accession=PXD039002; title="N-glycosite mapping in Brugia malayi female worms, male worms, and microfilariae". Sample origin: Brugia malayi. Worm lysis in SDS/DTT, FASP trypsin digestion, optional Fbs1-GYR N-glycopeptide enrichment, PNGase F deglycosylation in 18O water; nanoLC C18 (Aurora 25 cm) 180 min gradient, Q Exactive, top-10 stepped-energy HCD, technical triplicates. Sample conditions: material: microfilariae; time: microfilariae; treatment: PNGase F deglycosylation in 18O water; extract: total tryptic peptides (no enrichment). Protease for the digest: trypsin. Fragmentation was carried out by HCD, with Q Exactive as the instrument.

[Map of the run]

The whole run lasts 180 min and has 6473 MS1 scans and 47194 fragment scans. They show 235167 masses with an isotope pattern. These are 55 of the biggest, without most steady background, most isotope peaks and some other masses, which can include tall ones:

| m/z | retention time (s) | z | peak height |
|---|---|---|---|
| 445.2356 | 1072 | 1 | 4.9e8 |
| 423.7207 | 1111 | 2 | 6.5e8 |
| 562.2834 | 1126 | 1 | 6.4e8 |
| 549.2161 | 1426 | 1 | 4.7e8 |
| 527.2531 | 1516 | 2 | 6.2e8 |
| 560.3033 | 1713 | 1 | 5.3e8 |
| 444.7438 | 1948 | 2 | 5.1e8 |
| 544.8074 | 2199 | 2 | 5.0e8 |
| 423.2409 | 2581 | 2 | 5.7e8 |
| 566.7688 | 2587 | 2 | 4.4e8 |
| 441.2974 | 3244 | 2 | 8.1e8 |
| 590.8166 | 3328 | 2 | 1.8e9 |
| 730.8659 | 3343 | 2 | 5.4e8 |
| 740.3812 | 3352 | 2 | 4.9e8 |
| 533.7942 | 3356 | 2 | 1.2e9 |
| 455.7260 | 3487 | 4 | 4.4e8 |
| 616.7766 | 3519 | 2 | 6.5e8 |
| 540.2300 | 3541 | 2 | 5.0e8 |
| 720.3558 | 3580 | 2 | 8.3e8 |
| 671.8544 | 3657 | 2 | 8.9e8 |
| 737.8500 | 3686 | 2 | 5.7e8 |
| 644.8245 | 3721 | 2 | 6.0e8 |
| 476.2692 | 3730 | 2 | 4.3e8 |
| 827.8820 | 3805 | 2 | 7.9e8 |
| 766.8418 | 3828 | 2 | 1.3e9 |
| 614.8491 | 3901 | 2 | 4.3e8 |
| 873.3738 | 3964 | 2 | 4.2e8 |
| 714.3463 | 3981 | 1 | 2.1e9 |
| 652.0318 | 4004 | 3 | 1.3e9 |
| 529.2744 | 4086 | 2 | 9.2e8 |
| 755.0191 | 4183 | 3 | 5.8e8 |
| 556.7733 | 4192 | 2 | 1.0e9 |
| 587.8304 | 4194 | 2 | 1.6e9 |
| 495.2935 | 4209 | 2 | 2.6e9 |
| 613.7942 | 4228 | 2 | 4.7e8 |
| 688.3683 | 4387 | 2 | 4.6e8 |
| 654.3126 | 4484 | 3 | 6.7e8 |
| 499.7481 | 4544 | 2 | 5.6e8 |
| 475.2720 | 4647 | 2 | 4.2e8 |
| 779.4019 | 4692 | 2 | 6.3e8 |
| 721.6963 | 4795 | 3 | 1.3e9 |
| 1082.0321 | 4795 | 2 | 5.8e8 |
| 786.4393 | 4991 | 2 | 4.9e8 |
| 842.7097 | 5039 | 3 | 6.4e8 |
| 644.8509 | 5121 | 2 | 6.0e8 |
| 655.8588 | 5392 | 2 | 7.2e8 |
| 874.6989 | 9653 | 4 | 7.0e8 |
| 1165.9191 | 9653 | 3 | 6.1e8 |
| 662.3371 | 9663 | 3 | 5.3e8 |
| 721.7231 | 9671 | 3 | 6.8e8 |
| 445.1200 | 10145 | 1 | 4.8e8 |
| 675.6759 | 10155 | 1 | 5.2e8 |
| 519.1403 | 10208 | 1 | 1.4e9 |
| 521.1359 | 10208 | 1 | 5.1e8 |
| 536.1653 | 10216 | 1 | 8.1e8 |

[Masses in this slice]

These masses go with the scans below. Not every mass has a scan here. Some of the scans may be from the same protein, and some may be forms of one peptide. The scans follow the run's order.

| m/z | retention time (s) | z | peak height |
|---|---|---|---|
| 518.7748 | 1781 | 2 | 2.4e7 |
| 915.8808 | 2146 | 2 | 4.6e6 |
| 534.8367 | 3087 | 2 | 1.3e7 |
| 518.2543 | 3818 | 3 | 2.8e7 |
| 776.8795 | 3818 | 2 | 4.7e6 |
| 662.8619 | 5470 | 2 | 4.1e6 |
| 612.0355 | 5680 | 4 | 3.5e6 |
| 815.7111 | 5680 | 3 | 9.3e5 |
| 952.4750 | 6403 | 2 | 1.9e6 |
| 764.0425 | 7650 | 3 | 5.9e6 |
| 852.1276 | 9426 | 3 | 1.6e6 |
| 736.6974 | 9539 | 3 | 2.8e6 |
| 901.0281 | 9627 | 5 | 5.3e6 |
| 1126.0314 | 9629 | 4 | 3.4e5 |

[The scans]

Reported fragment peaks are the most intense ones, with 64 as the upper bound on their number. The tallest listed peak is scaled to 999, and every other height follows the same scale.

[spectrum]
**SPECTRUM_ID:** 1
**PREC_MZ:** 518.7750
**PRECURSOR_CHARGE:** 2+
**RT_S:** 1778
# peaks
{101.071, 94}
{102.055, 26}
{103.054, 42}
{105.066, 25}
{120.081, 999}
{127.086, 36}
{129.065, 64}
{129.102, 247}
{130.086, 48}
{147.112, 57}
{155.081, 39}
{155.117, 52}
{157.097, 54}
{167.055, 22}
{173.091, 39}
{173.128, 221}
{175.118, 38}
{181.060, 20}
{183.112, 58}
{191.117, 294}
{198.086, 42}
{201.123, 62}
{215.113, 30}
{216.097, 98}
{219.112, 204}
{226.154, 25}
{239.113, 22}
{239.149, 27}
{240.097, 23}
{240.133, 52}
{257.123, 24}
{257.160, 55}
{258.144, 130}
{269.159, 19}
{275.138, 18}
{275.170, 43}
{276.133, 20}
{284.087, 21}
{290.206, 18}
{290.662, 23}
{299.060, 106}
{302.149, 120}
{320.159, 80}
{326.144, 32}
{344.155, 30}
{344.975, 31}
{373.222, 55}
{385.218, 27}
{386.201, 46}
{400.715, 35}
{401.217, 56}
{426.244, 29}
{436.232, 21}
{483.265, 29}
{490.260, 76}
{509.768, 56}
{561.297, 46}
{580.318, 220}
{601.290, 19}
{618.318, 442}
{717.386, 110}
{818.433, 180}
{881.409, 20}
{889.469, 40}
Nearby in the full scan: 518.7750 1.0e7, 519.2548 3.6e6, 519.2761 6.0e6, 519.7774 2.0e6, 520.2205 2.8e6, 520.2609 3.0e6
Assignment: FATVGASQQK
Match confidence: 99%
From: Myosin heavy chain B (MHC B), putative (Bm3307, A0A4E9FJB5)
Matched peaks: 101.071 [imm(Q)]; 120.081 [imm(F)]; 129.065 [internal-GA]; 129.102 [y1-H2O+]; 130.086 [y1-NH3+]; 147.112 [y1+]; 155.081 [internal-AT-H2O]; 157.097 [internal-VG]; 173.091 [internal-AT]; 173.128 [internal-TV-CO]; 183.112 [internal-TV-H2O]; 191.117 [a2+]; 198.086 [internal-SQ-H2O]; 201.123 [internal-TV]; 216.097 [internal-SQ]; 219.112 [b2+]; 257.123 [internal-QQ]; 257.160 [y2-H2O+]; 258.144 [y2-NH3+]; 275.170 [y2+]; 302.149 [b3-H2O+]; 320.159 [b3+]; 326.144 [internal-SQQ-H2O]; 344.155 [internal-SQQ]; 385.218 [y3-H2O+]; 386.201 [y3-NH3+]; 400.715 [y8-H2O++]; 401.217 [b4-H2O+]; 436.232 [y9-H2O++]; 490.260 [y4+]; 509.768 [prec-H2O++]; 561.297 [y5+]; 601.290 [y6-NH3+]; 618.318 [y6+]; 717.386 [y7+]; 818.433 [y8+]; 889.469 [y9+]

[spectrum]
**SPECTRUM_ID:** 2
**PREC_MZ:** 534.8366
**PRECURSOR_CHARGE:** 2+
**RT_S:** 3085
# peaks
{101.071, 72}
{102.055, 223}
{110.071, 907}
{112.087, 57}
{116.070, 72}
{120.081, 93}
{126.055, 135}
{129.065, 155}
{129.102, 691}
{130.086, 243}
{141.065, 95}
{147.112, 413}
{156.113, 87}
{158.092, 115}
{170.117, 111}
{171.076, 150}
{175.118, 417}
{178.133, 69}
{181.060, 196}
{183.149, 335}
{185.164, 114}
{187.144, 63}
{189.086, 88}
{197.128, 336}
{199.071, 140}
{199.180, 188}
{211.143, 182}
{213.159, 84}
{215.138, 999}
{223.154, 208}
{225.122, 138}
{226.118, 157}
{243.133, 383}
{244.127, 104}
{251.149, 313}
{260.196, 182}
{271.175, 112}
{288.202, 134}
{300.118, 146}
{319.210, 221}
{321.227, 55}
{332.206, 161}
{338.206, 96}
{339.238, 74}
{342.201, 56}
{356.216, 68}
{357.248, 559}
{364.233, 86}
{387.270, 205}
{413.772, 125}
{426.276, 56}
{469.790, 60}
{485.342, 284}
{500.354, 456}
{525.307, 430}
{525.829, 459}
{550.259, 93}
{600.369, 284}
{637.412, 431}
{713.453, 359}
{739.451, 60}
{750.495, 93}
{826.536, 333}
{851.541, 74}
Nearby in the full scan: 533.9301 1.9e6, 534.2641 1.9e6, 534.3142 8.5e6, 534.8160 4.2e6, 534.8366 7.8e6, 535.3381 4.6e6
Assignment: ELLLDKPLK
Match confidence: 99%
From: Myosin heavy chain B (MHC B), putative (Bm3307, A0A4E9FJB5)
Matched peaks: 102.055 [a1+]; 129.102 [y1-H2O+]; 130.086 [y1-NH3+]; 147.112 [y1+]; 215.138 [a2+]; 225.122 [b2-H2O+]; 243.133 [b2+]; 260.196 [y2+]; 338.206 [b3-H2O+]; 339.238 [y3-H2O+]; 342.201 [internal-LLD]; 356.216 [b3+]; 357.248 [y3+]; 413.772 [y7++]; 485.342 [y4+]; 525.829 [prec-H2O++]; 600.369 [y5+]; 713.453 [y6+]; 826.536 [y7+]

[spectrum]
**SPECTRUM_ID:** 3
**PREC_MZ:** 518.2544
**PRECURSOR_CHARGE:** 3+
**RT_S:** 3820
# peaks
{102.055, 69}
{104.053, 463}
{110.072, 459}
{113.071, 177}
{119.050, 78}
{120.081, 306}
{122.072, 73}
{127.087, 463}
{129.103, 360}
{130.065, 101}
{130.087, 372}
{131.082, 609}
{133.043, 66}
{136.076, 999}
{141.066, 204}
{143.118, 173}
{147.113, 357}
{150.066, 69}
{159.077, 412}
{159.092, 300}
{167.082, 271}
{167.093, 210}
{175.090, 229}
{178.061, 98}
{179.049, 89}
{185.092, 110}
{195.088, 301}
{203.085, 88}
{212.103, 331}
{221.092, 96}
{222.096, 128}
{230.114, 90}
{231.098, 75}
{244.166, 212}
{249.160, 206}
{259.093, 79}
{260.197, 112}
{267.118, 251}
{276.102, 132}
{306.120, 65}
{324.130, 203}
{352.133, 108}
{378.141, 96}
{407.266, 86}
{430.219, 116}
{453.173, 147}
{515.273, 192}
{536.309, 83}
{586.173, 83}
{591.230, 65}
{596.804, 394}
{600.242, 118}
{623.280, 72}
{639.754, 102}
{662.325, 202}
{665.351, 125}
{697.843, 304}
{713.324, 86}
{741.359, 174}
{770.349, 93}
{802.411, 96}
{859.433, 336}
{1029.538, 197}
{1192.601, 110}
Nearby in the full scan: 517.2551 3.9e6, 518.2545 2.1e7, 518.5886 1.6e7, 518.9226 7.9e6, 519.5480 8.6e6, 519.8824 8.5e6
Assignment: ASAMYGIGHEEFLK
Match confidence: 99%
From: Myosin heavy chain B (MHC B), putative (Bm3307, A0A4E9FJB5)
Matched peaks: 102.055 [imm(E)]; 104.053 [imm(M)]; 110.072 [imm(H)]; 120.081 [imm(F)]; 129.103 [y1-H2O+]; 130.087 [y1-NH3+]; 131.082 [a2+]; 136.076 [imm(Y)]; 141.066 [b2-H2O+]; 147.113 [y1+]; 159.077 [b2+]; 167.093 [internal-GH-CO]; 175.090 [internal-AM-CO]; 195.088 [internal-GH]; 203.085 [internal-AM]; 212.103 [b3-H2O+]; 221.092 [internal-YG]; 230.114 [b3+]; 231.098 [internal-EE-CO]; 259.093 [internal-EE]; 260.197 [y2+]; 306.120 [internal-GHE-H2O]; 324.130 [internal-GHE]; 352.133 [internal-MYG]; 407.266 [y3+]; 430.219 [y7++]; 453.173 [internal-GHEE]; 515.273 [y9++]; 536.309 [y4+]; 596.804 [y10++]; 662.325 [y11++]; 665.351 [y5+]; 697.843 [y12++]; 741.359 [y13++]; 802.411 [y6+]; 859.433 [y7+]; 1029.538 [y9+]; 1192.601 [y10+]

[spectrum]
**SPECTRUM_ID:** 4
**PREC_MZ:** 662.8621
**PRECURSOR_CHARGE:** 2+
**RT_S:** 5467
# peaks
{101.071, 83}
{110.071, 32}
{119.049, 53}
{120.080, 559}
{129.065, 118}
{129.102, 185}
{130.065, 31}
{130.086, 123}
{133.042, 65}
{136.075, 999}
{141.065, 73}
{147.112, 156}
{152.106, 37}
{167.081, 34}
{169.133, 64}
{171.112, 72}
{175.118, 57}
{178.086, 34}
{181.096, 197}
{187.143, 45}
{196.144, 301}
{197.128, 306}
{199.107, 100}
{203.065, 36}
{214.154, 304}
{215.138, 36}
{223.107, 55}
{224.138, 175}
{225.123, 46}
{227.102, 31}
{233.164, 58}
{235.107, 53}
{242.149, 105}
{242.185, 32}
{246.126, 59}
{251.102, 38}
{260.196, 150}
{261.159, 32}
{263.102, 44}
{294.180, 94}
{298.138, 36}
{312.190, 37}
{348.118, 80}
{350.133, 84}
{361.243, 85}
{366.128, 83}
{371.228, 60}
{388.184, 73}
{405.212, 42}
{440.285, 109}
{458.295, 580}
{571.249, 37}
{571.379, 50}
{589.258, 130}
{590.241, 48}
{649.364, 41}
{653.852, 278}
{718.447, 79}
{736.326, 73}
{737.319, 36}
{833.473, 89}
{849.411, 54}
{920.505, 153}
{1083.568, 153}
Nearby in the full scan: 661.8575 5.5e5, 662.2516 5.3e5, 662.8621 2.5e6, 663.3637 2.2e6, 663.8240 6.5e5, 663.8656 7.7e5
Assignment: QLYSDFIPTLK
Match confidence: 99%
From: Myosin heavy chain B (MHC B), putative (Bm3307, A0A4E9FJB5)
Matched peaks: 101.071 [a1+]; 120.080 [imm(F)]; 129.102 [y1-H2O+]; 130.086 [y1-NH3+]; 136.075 [imm(Y)]; 147.112 [y1+]; 171.112 [internal-PT-CO]; 181.096 [internal-PT-H2O]; 187.143 [internal-TL-CO]; 197.128 [internal-TL-H2O]; 199.107 [internal-PT]; 203.065 [internal-SD]; 214.154 [a2+]; 215.138 [internal-TL]; 223.107 [internal-YS-CO]; 224.138 [b2-H2O+]; 225.123 [b2-NH3+]; 233.164 [internal-FI-CO]; 235.107 [internal-DF-CO]; 242.149 [b2+]; 242.185 [y2-H2O+]; 251.102 [internal-YS]; 260.196 [y2+]; 261.159 [internal-FI]; 263.102 [internal-DF]; 294.180 [internal-IPT-H2O]; 312.190 [internal-IPT]; 348.118 [internal-YSD-H2O]; 350.133 [internal-SDF]; 361.243 [y3+]; 366.128 [internal-YSD]; 388.184 [b3-NH3+]; 405.212 [b3+]; 440.285 [y4-H2O+]; 458.295 [y4+]; 571.379 [y5+]; 589.258 [b5-H2O+]; 590.241 [b5-NH3+]; 653.852 [prec-H2O++]; 718.447 [y6+]; 736.326 [b6-H2O+]; 833.473 [y7+]; 849.411 [b7-H2O+]; 920.505 [y8+]; 1083.568 [y9+]

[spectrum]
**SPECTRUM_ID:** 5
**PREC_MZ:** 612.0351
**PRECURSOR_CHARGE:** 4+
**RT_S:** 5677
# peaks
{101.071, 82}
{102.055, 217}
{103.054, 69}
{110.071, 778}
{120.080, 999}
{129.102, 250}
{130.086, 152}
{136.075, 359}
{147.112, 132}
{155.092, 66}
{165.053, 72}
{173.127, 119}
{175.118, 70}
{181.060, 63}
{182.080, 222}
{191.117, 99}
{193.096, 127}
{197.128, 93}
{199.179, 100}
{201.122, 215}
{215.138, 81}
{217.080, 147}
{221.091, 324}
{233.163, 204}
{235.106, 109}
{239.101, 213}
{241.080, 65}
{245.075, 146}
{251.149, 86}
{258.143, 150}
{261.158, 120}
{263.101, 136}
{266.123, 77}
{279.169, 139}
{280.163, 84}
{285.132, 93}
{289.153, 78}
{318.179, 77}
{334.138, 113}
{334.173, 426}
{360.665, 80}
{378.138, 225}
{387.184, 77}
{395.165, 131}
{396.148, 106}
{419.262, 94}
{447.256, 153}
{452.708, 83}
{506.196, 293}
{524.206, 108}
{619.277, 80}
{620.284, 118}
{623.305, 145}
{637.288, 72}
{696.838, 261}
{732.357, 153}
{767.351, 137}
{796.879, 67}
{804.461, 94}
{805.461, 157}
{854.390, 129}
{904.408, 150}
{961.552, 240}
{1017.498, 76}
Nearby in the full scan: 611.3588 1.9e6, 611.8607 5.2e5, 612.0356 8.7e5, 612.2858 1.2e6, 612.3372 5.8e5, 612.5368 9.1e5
Assignment: EEHQLTDEAFDILHFSQEEK
Match confidence: 99%
From: Myosin heavy chain B (MHC B), putative (Bm3307, A0A4E9FJB5)
Matched peaks: 101.071 [imm(Q)]; 102.055 [a1+]; 110.071 [imm(H)]; 120.080 [imm(F)]; 129.102 [y1-H2O+]; 130.086 [y1-NH3+]; 147.112 [y1+]; 197.128 [internal-LT-H2O]; 215.138 [internal-LT]; 217.080 [internal-TD]; 235.106 [internal-FS]; 241.080 [b2-H2O+]; 245.075 [internal-DE]; 251.149 [internal-LH]; 258.143 [y2-H2O+]; 263.101 [internal-FD]; 266.123 [internal-HQ]; 285.132 [internal-HF]; 334.138 [internal-AFD]; 360.665 [b6-H2O++]; 378.138 [b3-H2O+]; 387.184 [y3-H2O+]; 395.165 [internal-EHQ]; 396.148 [b3+]; 452.708 [y7++]; 506.196 [b4-H2O+]; 524.206 [b4+]; 619.277 [b5-H2O+]; 620.284 [y5+]; 623.305 [y10++]; 637.288 [b5+]; 696.838 [y11++]; 732.357 [y12++]; 767.351 [y6+]; 796.879 [y13++]; 854.390 [y14++]; 904.408 [y7+]; 1017.498 [y8+]

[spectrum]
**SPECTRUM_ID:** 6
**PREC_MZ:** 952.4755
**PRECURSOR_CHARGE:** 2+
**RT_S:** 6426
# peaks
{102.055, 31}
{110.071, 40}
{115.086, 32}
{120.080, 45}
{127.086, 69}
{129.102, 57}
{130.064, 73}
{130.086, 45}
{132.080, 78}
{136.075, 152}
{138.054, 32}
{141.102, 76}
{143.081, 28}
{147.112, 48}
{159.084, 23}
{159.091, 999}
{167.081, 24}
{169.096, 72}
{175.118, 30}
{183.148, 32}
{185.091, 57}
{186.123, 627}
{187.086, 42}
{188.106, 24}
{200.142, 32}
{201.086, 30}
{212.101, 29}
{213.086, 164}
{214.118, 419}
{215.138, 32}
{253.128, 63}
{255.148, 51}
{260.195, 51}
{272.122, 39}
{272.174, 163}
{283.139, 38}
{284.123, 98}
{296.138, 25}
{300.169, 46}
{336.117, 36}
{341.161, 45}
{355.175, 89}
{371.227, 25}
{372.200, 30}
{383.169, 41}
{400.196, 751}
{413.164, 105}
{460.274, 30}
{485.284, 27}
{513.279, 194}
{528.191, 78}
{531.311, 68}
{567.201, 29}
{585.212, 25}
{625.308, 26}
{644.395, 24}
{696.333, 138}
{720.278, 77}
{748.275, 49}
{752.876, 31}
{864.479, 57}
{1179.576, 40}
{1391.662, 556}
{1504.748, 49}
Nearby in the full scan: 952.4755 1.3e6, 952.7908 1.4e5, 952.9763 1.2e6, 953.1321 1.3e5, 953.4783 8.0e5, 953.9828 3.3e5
Assignment: NVWIPDAEDGYIAAEIK
Match confidence: 99%
From: Myosin heavy chain B (MHC B), putative (Bm3307, A0A4E9FJB5)
Matched peaks: 102.055 [imm(E)]; 115.086 [internal-AA-CO]; 129.102 [y1-H2O+]; 130.086 [y1-NH3+]; 136.075 [imm(Y)]; 143.081 [internal-AA]; 147.112 [y1+]; 159.091 [imm(W)]; 185.091 [internal-PD-CO]; 186.123 [a2+]; 201.086 [internal-AE]; 213.086 [internal-PD]; 214.118 [b2+]; 260.195 [y2+]; 272.122 [internal-AAE]; 272.174 [internal-WI-CO]; 284.123 [internal-PDA]; 300.169 [internal-WI]; 336.117 [internal-DGY]; 371.227 [y3-H2O+]; 372.200 [a3+]; 383.169 [b3-NH3+]; 400.196 [b3+]; 413.164 [internal-PDAE]; 460.274 [y4+]; 485.284 [a4+]; 513.279 [b4+]; 528.191 [internal-PDAED]; 531.311 [y5+]; 585.212 [internal-PDAEDG]; 644.395 [y6+]; 696.333 [y13++]; 752.876 [y14++]; 864.479 [y8+]; 1179.576 [y11+]; 1391.662 [y13+]; 1504.748 [y14+]

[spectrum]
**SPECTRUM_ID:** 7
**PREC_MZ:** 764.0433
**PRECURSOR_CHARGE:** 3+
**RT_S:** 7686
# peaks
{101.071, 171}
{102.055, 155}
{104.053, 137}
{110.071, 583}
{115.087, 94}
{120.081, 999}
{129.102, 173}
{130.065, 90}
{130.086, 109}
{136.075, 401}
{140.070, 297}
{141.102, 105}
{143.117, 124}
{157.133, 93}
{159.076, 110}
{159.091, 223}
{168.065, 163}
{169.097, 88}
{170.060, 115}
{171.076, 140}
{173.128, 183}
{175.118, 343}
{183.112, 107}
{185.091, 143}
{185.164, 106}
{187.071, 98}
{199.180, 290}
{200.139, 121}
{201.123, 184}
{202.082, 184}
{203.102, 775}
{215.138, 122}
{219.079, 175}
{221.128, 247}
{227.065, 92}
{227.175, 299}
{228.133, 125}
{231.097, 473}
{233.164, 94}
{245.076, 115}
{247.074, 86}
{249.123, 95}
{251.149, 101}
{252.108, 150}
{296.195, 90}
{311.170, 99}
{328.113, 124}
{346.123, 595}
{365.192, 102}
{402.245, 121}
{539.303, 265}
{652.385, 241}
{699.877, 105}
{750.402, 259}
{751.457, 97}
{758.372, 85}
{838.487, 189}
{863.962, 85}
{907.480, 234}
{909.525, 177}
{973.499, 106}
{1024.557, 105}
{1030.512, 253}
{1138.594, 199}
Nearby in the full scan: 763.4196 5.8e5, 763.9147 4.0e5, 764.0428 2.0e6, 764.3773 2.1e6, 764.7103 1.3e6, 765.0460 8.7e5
Assignment: TEDMSNLTFLNDASVLHNLR
Match confidence: 99%
From: Myosin heavy chain B (MHC B), putative (Bm3307, A0A4E9FJB5)
Matched peaks: 102.055 [imm(E)]; 104.053 [imm(M)]; 110.071 [imm(H)]; 120.081 [imm(F)]; 159.076 [internal-AS]; 175.118 [y1+]; 187.071 [internal-DA]; 200.139 [internal-NL-CO]; 202.082 [internal-SN]; 203.102 [a2+]; 215.138 [internal-LT]; 219.079 [internal-MS]; 221.128 [internal-TF-CO]; 227.065 [internal-ED-H2O]; 228.133 [internal-NL]; 231.097 [b2+]; 245.076 [internal-ED]; 247.074 [internal-DM]; 249.123 [internal-TF]; 251.149 [internal-LH]; 252.108 [internal-HN]; 328.113 [b3-H2O+]; 346.123 [b3+]; 365.192 [internal-LHN]; 402.245 [y3+]; 539.303 [y4+]; 652.385 [y5+]; 699.877 [y12++]; 750.402 [y13++]; 751.457 [y6+]; 758.372 [prec-NH3+++]; 838.487 [y7+]; 863.962 [y15++]; 907.480 [y16++]; 909.525 [y8+]; 1024.557 [y9+]; 1030.512 [y18++]; 1138.594 [y10+]

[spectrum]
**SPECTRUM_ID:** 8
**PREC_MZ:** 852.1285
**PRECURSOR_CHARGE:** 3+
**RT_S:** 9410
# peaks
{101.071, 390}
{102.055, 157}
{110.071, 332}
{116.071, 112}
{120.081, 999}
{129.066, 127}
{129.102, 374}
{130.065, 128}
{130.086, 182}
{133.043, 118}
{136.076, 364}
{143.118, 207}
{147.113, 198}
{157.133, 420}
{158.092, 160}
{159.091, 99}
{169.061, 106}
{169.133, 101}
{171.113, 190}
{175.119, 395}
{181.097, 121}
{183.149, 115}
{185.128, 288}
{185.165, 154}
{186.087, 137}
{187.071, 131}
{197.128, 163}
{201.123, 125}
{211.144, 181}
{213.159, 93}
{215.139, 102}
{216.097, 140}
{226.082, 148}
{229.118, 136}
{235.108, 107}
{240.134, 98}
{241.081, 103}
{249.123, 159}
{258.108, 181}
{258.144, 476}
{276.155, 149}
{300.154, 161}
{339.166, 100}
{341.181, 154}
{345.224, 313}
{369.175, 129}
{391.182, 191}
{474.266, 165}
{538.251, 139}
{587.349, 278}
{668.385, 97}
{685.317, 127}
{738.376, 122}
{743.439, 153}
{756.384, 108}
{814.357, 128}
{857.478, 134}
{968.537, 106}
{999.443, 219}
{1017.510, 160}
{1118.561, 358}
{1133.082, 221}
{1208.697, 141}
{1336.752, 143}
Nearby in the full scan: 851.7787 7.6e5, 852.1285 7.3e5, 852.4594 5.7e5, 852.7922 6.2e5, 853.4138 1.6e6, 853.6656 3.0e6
Assignment: QSGLLDAALVLNQLTC(cam)NGVLEGIR
Match confidence: 90%
From: Myosin heavy chain B (MHC B), putative (Bm3307, A0A4E9FJB5)
Matched peaks: 101.071 [a1+]; 102.055 [imm(E)]; 133.043 [imm(C(cam))]; 158.092 [y1-NH3+]; 175.119 [y1+]; 216.097 [b2+]; 240.134 [internal-SGL-H2O]; 258.108 [internal-DAA]; 258.144 [internal-SGL]; 300.154 [internal-LDA]; 345.224 [y3+]; 369.175 [b4-NH3+]; 474.266 [y4+]; 587.349 [y5+]; 738.376 [b8-H2O+]; 743.439 [y7+]; 756.384 [b8+]; 857.478 [y8+]; 968.537 [b10+]; 1017.510 [y9+]; 1118.561 [y10+]

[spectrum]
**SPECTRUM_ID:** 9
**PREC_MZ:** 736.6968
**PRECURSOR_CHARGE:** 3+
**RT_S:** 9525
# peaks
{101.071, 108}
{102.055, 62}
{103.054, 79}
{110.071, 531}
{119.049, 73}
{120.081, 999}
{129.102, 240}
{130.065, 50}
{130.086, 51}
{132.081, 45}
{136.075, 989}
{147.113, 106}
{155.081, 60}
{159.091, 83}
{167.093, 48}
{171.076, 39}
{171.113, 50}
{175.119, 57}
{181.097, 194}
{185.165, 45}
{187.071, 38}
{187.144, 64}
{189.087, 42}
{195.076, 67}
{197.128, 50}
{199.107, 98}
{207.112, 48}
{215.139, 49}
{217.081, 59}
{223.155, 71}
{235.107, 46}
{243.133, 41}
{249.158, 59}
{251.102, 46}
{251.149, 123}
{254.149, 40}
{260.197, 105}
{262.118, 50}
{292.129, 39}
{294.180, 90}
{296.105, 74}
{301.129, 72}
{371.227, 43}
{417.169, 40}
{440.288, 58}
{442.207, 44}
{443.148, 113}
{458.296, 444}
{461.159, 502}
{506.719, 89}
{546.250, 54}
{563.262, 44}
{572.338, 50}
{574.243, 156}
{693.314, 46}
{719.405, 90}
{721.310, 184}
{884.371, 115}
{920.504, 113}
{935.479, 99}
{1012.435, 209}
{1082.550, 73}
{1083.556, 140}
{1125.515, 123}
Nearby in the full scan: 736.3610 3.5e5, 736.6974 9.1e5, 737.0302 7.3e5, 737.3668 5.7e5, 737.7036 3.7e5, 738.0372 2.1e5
Assignment: C(cam)YHIFYQIFSEFNPTLK via the M+1 peak
Match confidence: 80%
Close rivals: C(cam)YHIFYQLYSDFIPTLK (10%)
Matched peaks under the best match: 101.071 [imm(Q)]; 102.055 [imm(E)]; 110.071 [imm(H)]; 120.081 [imm(F)]; 129.102 [y1-H2O+]; 130.086 [y1-NH3+]; 136.075 [imm(Y)]; 147.113 [y1+]; 171.113 [internal-PT-CO]; 181.097 [internal-PT-H2O]; 187.144 [internal-TL-CO]; 189.087 [internal-SE-CO]; 197.128 [internal-TL-H2O]; 199.107 [internal-PT]; 207.112 [internal-FS-CO]; 215.139 [internal-TL]; 217.081 [internal-SE]; 223.155 [internal-HI-CO]; 235.107 [internal-FS]; 251.149 [internal-HI]; 260.197 [y2+]; 262.118 [internal-FN]; 292.129 [internal-YQ]; 296.105 [a2+]; 301.129 [internal-YH]; 440.288 [y4-H2O+]; 443.148 [b3-H2O+]; 458.296 [y4+]; 461.159 [b3+]; 506.719 [b7++]; 546.250 [a4+]; 563.262 [b8++]; 572.338 [y5+]; 574.243 [b4+]; 693.314 [a5+]; 719.405 [y6+]; 721.310 [b5+]; 884.371 [b6+]; 935.479 [y8+]; 1012.435 [b7+]; 1082.550 [y9+]; 1083.556 [y9+ isotope]; 1125.515 [b8+]

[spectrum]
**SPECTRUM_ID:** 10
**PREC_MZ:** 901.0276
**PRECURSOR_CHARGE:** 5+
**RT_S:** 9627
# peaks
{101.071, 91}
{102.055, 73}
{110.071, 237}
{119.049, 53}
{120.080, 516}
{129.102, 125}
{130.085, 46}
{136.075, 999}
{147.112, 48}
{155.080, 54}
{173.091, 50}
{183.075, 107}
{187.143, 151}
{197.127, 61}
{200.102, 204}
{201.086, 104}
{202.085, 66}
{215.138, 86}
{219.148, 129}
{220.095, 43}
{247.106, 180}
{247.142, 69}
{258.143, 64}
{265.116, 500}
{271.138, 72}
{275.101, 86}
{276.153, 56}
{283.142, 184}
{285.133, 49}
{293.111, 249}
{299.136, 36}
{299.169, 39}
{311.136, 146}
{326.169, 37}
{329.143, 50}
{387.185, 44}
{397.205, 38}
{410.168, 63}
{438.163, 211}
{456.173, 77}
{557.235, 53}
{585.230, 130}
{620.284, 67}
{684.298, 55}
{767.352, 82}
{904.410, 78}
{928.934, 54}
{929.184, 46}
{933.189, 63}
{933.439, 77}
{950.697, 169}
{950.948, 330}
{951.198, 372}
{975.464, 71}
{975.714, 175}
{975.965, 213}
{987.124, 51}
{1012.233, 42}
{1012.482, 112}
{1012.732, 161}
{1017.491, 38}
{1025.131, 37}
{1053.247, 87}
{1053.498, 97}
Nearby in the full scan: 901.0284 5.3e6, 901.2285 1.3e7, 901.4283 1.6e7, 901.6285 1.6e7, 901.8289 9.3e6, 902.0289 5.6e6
Against scan 5, the neutral mass is about 2055.99 Da heavier. The peaks in common include scan 5's y1+, y5+, y6+, y7+ and y8+.
Assignment: EYYFVAQAELTIDGVNDKEEHQLTDEAFDILHFSQEEK
Match confidence: 60%
From: Myosin heavy chain B (MHC B), putative (Bm3307, A0A4E9FJB5), if the peptide is right
Matched peaks: 101.071 [imm(Q)]; 102.055 [a1+]; 110.071 [imm(H)]; 120.080 [imm(F)]; 129.102 [y1-H2O+]; 130.085 [y1-NH3+]; 136.075 [imm(Y)]; 147.112 [y1+]; 173.091 [internal-AE-CO]; 183.075 [internal-AE-H2O]; 187.143 [internal-LT-CO]; 197.127 [internal-LT-H2O]; 200.102 [internal-AQ]; 201.086 [internal-AE]; 215.138 [internal-LT]; 219.148 [internal-FV-CO]; 247.142 [internal-FV]; 258.143 [y2-H2O+]; 265.116 [a2+]; 271.138 [internal-AQA]; 275.101 [b2-H2O+]; 276.153 [y2+]; 283.142 [internal-YF-CO]; 285.133 [internal-HF]; 293.111 [b2+]; 299.169 [internal-VAQ]; 311.136 [internal-YF]; 329.143 [internal-QAE]; 387.185 [y3-H2O+]; 438.163 [b3-H2O+]; 456.173 [b3+]; 585.230 [b4-H2O+]; 620.284 [y5+]; 684.298 [b5-H2O+]; 767.352 [y6+]; 904.410 [y7+]; 1017.491 [y8+]; 1025.131 [y26+++]

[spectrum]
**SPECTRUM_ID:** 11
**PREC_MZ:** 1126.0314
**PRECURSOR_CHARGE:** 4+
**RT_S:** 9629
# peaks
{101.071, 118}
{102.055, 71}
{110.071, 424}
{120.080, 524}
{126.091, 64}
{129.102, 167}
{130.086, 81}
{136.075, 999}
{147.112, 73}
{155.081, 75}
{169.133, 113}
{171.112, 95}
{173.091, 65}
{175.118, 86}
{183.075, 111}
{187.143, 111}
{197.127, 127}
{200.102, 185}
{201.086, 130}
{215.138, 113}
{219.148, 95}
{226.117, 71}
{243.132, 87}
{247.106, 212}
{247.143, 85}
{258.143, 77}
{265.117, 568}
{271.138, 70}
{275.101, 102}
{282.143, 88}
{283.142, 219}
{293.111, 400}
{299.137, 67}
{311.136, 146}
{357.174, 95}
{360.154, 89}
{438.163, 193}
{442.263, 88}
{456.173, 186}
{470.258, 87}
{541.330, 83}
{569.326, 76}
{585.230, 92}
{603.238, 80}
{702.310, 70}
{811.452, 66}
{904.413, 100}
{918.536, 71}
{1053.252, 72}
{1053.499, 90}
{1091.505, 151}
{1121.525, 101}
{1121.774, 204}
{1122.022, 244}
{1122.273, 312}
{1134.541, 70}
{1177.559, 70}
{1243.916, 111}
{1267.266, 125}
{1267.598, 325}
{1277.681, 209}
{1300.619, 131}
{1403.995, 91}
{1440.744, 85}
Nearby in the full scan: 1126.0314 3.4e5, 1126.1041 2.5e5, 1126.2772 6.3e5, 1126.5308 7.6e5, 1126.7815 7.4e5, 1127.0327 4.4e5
Assignment: EYYFVAQAELTIDGVNDKEEHQLTDEAFDILHFSQEEK
Match confidence: 60%
From: Myosin heavy chain B (MHC B), putative (Bm3307, A0A4E9FJB5), if the peptide is right
Matched peaks: 101.071 [imm(Q)]; 102.055 [a1+]; 110.071 [imm(H)]; 120.080 [imm(F)]; 129.102 [y1-H2O+]; 130.086 [y1-NH3+]; 136.075 [imm(Y)]; 147.112 [y1+]; 171.112 [internal-VA]; 173.091 [internal-AE-CO]; 183.075 [internal-AE-H2O]; 187.143 [internal-LT-CO]; 197.127 [internal-LT-H2O]; 200.102 [internal-AQ]; 201.086 [internal-AE]; 215.138 [internal-LT]; 219.148 [internal-FV-CO]; 243.132 [internal-EL]; 247.143 [internal-FV]; 258.143 [y2-H2O+]; 265.117 [a2+]; 271.138 [internal-AQA]; 275.101 [b2-H2O+]; 283.142 [internal-YF-CO]; 293.111 [b2+]; 311.136 [internal-YF]; 438.163 [b3-H2O+]; 456.173 [b3+]; 585.230 [b4-H2O+]; 603.238 [b4+]; 702.310 [b5+]; 904.413 [y7+]; 1121.525 [prec-H2O++++]; 1121.774 [prec-NH3++++]; 1122.022 [prec-NH3++++ isotope]; 1122.273 [prec-NH3++++ 2nd isotope]; 1267.266 [y33+++]; 1267.598 [y33+++ isotope]

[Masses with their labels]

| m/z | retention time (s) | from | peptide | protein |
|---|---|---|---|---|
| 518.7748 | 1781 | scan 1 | FATVGASQQK | Myosin heavy chain B (MHC B), putative (A0A4E9FJB5) |
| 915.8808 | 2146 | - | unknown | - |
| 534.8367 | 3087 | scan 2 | ELLLDKPLK | Myosin heavy chain B (MHC B), putative (A0A4E9FJB5) |
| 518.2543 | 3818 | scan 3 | ASAMYGIGHEEFLK | Myosin heavy chain B (MHC B), putative (A0A4E9FJB5) |
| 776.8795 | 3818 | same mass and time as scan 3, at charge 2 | ASAMYGIGHEEFLK | Myosin heavy chain B (MHC B), putative (A0A4E9FJB5) |
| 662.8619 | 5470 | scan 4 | QLYSDFIPTLK | Myosin heavy chain B (MHC B), putative (A0A4E9FJB5) |
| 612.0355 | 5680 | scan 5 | EEHQLTDEAFDILHFSQEEK | Myosin heavy chain B (MHC B), putative (A0A4E9FJB5) |
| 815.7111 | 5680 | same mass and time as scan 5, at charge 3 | EEHQLTDEAFDILHFSQEEK | Myosin heavy chain B (MHC B), putative (A0A4E9FJB5) |
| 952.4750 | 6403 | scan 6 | NVWIPDAEDGYIAAEIK | Myosin heavy chain B (MHC B), putative (A0A4E9FJB5) |
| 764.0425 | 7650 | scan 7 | TEDMSNLTFLNDASVLHNLR | Myosin heavy chain B (MHC B), putative (A0A4E9FJB5) |
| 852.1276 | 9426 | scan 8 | QSGLLDAALVLNQLTC(cam)NGVLEGIR | Myosin heavy chain B (MHC B), putative (A0A4E9FJB5) |
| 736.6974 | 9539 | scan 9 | C(cam)YHIFYQIFSEFNPTLK via the M+1 peak (uncertain) | - |
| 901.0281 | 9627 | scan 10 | EYYFVAQAELTIDGVNDKEEHQLTDEAFDILHFSQEEK (uncertain) | Myosin heavy chain B (MHC B), putative (A0A4E9FJB5), if the peptide is right |
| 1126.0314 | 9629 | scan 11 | EYYFVAQAELTIDGVNDKEEHQLTDEAFDILHFSQEEK (uncertain) | Myosin heavy chain B (MHC B), putative (A0A4E9FJB5), if the peptide is right |

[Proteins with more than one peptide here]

- Scans 1, 2, 3, 4, 5, 6, 7 and 8: 8 peptides of Myosin heavy chain B (MHC B), putative (Bm3307, A0A4E9FJB5). These scans cover residues 32-48, 83-102, 191-200, 291-301, 303-311, 330-349, 387-400 and 692-715 of its 1970 residues. Scans 10 and 11 may belong here too.